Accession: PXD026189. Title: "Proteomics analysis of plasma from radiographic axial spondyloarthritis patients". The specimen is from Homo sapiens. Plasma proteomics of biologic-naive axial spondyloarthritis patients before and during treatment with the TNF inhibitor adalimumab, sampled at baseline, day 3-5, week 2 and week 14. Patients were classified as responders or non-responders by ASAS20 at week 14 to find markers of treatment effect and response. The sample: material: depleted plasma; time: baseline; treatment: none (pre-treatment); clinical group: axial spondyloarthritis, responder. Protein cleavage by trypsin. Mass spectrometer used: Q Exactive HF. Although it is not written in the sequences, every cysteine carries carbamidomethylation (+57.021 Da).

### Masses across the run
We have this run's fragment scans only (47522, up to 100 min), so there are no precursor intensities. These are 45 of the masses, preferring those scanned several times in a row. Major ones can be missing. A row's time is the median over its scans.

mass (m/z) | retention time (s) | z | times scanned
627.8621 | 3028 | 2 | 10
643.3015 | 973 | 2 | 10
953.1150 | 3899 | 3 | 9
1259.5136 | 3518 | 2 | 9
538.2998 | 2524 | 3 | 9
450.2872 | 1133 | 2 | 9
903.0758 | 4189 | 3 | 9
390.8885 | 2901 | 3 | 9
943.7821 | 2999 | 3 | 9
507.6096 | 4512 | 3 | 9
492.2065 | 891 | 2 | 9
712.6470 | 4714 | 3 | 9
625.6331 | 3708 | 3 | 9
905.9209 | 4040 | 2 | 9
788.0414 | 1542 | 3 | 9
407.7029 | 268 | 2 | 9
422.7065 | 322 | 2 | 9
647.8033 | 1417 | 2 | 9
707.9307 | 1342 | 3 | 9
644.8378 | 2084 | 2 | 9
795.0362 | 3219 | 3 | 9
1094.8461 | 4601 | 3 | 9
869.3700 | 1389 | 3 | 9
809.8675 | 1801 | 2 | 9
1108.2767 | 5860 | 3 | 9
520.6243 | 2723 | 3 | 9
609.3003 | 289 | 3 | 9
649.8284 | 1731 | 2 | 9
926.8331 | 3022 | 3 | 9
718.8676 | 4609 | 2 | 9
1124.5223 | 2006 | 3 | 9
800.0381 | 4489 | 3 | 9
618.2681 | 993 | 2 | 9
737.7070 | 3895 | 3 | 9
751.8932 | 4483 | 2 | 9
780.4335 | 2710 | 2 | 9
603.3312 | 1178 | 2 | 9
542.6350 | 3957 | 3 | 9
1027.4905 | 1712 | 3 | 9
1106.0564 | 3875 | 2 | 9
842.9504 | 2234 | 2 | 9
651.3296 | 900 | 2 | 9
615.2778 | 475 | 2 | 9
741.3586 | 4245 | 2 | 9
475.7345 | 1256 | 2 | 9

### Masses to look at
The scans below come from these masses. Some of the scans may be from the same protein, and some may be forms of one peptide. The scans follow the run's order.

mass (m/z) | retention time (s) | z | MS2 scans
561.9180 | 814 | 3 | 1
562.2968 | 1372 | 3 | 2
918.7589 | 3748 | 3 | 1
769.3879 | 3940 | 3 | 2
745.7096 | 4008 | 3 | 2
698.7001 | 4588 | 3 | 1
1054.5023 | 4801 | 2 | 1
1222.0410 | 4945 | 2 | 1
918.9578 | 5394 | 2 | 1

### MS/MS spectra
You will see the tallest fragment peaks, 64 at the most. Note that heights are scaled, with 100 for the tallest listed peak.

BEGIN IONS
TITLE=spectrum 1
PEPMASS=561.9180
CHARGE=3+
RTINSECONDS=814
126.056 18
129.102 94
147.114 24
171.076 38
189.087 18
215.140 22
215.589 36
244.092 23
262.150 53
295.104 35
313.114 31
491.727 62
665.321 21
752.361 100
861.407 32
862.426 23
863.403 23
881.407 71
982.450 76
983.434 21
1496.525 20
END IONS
Rank 1: ESNEELTESCETKK
Match confidence: very likely
Source protein: Kininogen-1 (KNG1, P01042)
Fragment annotation: 752.361 y6; 129.102 y1-H2O; 982.450 y8; 881.407 y7; 491.727 y8++; 313.114 b3-H2O; 147.114 y1; 244.092 int. NE; 863.403 y7-H2O; 215.140 int. LT; 665.321 y5; 189.087 a2

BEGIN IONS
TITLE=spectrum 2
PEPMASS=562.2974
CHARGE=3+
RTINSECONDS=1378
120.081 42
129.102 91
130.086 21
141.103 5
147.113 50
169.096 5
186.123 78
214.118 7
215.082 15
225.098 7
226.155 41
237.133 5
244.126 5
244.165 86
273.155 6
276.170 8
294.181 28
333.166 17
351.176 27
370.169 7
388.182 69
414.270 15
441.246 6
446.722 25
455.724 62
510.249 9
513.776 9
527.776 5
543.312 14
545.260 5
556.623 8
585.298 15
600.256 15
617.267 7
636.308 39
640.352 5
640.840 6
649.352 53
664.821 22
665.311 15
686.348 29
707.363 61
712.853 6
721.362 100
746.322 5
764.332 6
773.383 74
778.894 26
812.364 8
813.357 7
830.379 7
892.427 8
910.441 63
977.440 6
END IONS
Rank 1: SGKDPDRFRPDGLPK
Match confidence: near certain
Source protein: Serum amyloid A-4 protein (SAA4, P35542)
Fragment annotation: 721.362 b13++; 129.102 y1-H2O; 244.165 y2; 186.123 int. GK; 388.182 b4; 649.352 y11++; 147.113 y1; 120.081 immonium F; 226.155 y2-H2O; 636.308 b11++; 664.821 b12++; 130.086 y1-NH3; 600.256 b6; 414.270 y4; 543.312 y9++; 556.623 precursor-NH3+++; 370.169 b4-H2O; 273.155 b3; 640.840 y11-NH3++; 712.853 b13-NH3++; 640.352 y11-H2O++

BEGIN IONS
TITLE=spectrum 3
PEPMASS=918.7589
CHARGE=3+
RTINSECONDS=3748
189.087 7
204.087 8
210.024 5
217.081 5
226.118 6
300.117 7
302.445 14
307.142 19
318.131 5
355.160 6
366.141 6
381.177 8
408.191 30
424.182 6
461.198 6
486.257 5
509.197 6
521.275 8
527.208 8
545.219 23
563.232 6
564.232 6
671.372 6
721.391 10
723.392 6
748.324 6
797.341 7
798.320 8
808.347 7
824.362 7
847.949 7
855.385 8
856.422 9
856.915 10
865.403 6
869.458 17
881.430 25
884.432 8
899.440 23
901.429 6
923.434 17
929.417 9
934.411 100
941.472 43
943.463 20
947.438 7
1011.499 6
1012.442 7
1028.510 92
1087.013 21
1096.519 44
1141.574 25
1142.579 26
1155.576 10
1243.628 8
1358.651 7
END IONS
Rank 1: unidentified

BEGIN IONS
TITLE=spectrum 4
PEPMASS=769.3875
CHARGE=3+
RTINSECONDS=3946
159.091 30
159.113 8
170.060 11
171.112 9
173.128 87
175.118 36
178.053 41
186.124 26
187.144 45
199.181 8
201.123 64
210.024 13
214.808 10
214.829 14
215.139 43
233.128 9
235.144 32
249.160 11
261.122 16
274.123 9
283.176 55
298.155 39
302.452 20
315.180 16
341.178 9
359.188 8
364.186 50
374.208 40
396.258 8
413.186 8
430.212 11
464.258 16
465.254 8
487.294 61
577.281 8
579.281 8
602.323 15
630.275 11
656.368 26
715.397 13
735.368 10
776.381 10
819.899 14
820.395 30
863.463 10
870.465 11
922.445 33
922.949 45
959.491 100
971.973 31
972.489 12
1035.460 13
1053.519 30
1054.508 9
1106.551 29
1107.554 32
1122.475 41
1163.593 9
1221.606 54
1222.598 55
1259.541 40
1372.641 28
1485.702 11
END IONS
Rank 1: no confident match

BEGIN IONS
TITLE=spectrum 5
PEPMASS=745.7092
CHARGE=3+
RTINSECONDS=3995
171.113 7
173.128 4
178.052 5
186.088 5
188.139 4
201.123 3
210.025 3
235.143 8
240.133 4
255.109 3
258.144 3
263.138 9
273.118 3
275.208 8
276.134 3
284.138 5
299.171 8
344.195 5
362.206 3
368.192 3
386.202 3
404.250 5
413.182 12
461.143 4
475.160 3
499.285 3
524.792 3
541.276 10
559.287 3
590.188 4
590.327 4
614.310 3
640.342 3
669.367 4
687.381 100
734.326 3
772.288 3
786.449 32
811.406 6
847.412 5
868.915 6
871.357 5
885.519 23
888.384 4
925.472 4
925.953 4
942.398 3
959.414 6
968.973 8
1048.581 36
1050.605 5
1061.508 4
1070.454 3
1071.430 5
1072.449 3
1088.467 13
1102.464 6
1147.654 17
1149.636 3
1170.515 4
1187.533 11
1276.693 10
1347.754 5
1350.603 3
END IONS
Rank 1: LGQSLDCNAEVYVVPWEKK
Match confidence: near certain
Source protein: Kininogen-1 (KNG1, P01042)
Fragment annotation: 687.381 y5; 1048.581 y8; 786.449 y6; 885.519 y7; 1147.654 y9; 1088.467 b10; 413.182 int. PWE; 1187.533 b11; 541.276 int. PWEK; 1276.693 y10; 263.138 int. VY; 299.171 b3; 235.143 int. VY-CO; 275.208 y2; 968.973 y16++; 171.113 b2; 811.406 y13++; 959.414 b9; 868.915 y14++; 344.195 y5++; 284.138 int. PW; 1071.430 b10-NH3; 404.250 y3; 186.088 int. GQ; 871.357 b8-NH3; 1170.515 b11-NH3; 925.472 y15++; 173.128 int. SL-CO; 461.143 int. DCNA; 1061.508 y18++; 590.327 y4; 240.133 int. EK-H2O; 888.384 b8; 669.367 y5-H2O; 1070.454 b10-H2O; 273.118 int. GQS; 201.123 int. SL; 475.160 int. CNAE; 386.202 b4; 1350.603 b12; 368.192 b4-H2O; 499.285 b5; 255.109 int. GQS-H2O; 942.398 b9-NH3; 614.310 b6; 524.792 y8++; 258.144 int. EK; 362.206 int. VYV

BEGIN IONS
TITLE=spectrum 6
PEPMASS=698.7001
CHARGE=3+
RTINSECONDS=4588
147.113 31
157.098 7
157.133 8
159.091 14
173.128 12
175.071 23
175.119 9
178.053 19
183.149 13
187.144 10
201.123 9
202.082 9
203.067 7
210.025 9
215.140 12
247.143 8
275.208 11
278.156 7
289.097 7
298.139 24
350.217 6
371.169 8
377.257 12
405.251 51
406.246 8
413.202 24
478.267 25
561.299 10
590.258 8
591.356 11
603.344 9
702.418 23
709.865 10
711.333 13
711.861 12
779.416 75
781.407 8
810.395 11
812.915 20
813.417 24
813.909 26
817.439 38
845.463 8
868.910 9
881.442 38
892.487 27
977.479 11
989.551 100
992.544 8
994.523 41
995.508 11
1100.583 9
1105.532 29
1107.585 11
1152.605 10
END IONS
Rank 1: KIYPTVN[Deamidated]CQPLGMISLMK
Match confidence: near certain
Source protein: Kininogen-1 (KNG1, P01042)
Fragment annotation: 989.551 y9; 779.416 y7; 405.251 b3; 817.439 b7; 147.113 y1; 1105.532 b9; 892.487 y8; 478.267 y4; 413.202 int. PTVN[Deamidated]; 702.418 b6; 173.128 int. TV-CO; 377.257 a3; 977.479 b8; 591.356 y5; 1100.583 y10-NH3; 201.123 int. TV; 603.344 b5; 278.156 y2; 289.097 int. CQ

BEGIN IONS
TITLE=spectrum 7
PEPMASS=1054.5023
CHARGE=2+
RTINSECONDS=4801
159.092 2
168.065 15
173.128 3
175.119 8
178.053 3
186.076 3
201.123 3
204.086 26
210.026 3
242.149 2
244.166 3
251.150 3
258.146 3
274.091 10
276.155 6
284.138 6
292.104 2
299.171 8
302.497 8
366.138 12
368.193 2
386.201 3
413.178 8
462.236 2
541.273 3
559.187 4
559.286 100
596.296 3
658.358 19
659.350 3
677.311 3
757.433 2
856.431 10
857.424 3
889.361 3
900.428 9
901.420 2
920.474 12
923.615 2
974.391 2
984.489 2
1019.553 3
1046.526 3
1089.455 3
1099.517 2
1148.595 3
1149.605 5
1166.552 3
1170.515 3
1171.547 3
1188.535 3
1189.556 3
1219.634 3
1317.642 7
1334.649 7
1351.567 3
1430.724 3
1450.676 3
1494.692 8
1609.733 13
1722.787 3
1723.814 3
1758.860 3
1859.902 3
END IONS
Rank 1: LGQSLDCN[Deamidated]AEVYVVPWEK
Match confidence: near certain
Source protein: Kininogen-1 (KNG1, P01042)
Fragment annotation: 559.286 y4; 658.358 y5; 1609.733 y13; 920.474 y7; 299.171 b3; 413.178 int. PWE; 1494.692 y12; 1317.642 y11-NH3; 1334.649 y11; 284.138 int. PW; 276.155 y2; 1170.515 b11-H2O; 1351.567 b12; 386.201 b4; 258.146 y2-H2O; 1019.553 y8; 1188.535 b11; 1089.455 b10; 889.361 b8; 1219.634 y10; 1450.676 b13; 596.296 b6-H2O; 541.273 y4-H2O; 1722.787 y14; 1148.595 y9; 201.123 int. SL; 173.128 int. SL-CO; 462.236 y3; 368.193 b4-H2O; 757.433 y6; 159.092 immonium W

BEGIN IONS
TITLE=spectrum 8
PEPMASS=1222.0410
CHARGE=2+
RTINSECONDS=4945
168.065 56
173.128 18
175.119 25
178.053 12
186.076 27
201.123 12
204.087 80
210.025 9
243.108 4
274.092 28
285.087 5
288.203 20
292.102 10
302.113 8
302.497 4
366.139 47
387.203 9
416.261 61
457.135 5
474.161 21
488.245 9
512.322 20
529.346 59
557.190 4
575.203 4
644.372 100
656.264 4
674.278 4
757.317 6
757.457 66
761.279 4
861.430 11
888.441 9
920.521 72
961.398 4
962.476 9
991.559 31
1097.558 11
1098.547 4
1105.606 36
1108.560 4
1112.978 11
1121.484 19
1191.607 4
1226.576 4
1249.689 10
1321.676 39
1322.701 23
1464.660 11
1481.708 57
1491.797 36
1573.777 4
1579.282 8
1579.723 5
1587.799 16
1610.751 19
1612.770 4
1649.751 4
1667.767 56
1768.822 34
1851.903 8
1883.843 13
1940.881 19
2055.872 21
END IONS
Rank 1: SLWN[Deamidated]GDTGECTDNAYIDIQLR selected as M+1
Match confidence: very likely
Source protein: Kininogen-1 (KNG1, P01042)
Fragment annotation: 644.372 y5; 920.521 y7; 757.457 y6; 416.261 y3; 529.346 y4; 1481.708 y12; 1667.767 y14; 1321.676 y11; 1105.606 y9; 1768.822 y15; 991.559 y8; 175.119 y1; 474.161 int. WN[Deamidated]GD; 512.322 y4-NH3; 288.203 y2; 1121.484 y19++; 1940.881 y17; 1610.751 y13; 173.128 a2; 1883.843 y16; 201.123 b2; 1112.978 y19-NH3++; 387.203 b3; 302.113 int. WN[Deamidated]; 757.317 b7-H2O; 674.278 b6; 656.264 b6-H2O; 1649.751 y14-H2O; 961.398 b9

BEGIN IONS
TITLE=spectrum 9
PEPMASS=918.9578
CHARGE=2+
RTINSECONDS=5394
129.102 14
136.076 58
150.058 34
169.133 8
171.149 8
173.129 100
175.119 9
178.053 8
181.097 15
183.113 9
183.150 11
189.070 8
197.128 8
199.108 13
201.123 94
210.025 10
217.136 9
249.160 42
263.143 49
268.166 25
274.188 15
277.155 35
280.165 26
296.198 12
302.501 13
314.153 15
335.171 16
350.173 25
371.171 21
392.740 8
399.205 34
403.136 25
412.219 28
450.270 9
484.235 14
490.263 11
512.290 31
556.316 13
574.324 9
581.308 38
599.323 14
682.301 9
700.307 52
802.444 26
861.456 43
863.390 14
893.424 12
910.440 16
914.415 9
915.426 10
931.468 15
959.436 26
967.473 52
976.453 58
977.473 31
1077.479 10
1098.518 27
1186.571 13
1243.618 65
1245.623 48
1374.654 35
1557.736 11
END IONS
Rank 1: IYPTVNCQPLGMISLM
Match confidence: near certain
Source protein: Kininogen-1 (KNG1, P01042)
Fragment annotation: 1243.618 b11; 976.453 b8; 136.076 immonium Y; 700.307 int. PTVNCQ; 263.143 y2; 861.456 y8; 249.160 a2; 1374.654 b12; 277.155 b2; 399.205 int. PLGM; 150.058 y1; 512.290 int. PLGMI; 412.219 int. PTVN; 959.436 b8-NH3; 268.166 int. PLG; 350.173 y3; 403.136 int. NCQ; 910.440 precursor-NH3++; 599.323 int. PLGMIS; 556.316 b5-H2O; 1557.736 b14-NH3; 574.324 b5

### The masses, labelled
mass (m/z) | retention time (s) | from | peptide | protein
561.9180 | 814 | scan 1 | ESNEELTESCETKK | KNG1
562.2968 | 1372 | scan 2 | SGKDPDRFRPDGLPK | SAA4
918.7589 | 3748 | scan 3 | unassigned | -
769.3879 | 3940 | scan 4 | unassigned | -
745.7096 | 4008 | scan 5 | LGQSLDCNAEVYVVPWEKK | KNG1
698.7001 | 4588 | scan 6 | KIYPTVN[Deamidated]CQPLGMISLMK | KNG1
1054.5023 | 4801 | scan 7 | LGQSLDCN[Deamidated]AEVYVVPWEK | KNG1
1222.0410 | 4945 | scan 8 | SLWN[Deamidated]GDTGECTDNAYIDIQLR selected as M+1 | KNG1
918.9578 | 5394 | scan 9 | IYPTVNCQPLGMISLM | KNG1

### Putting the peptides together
- Scans 1, 5, 6, 7, 8 and 9: 6 peptides of Kininogen-1 (KNG1, P01042). These scans cover residues 220-240 and 331-380 of its 644 residues.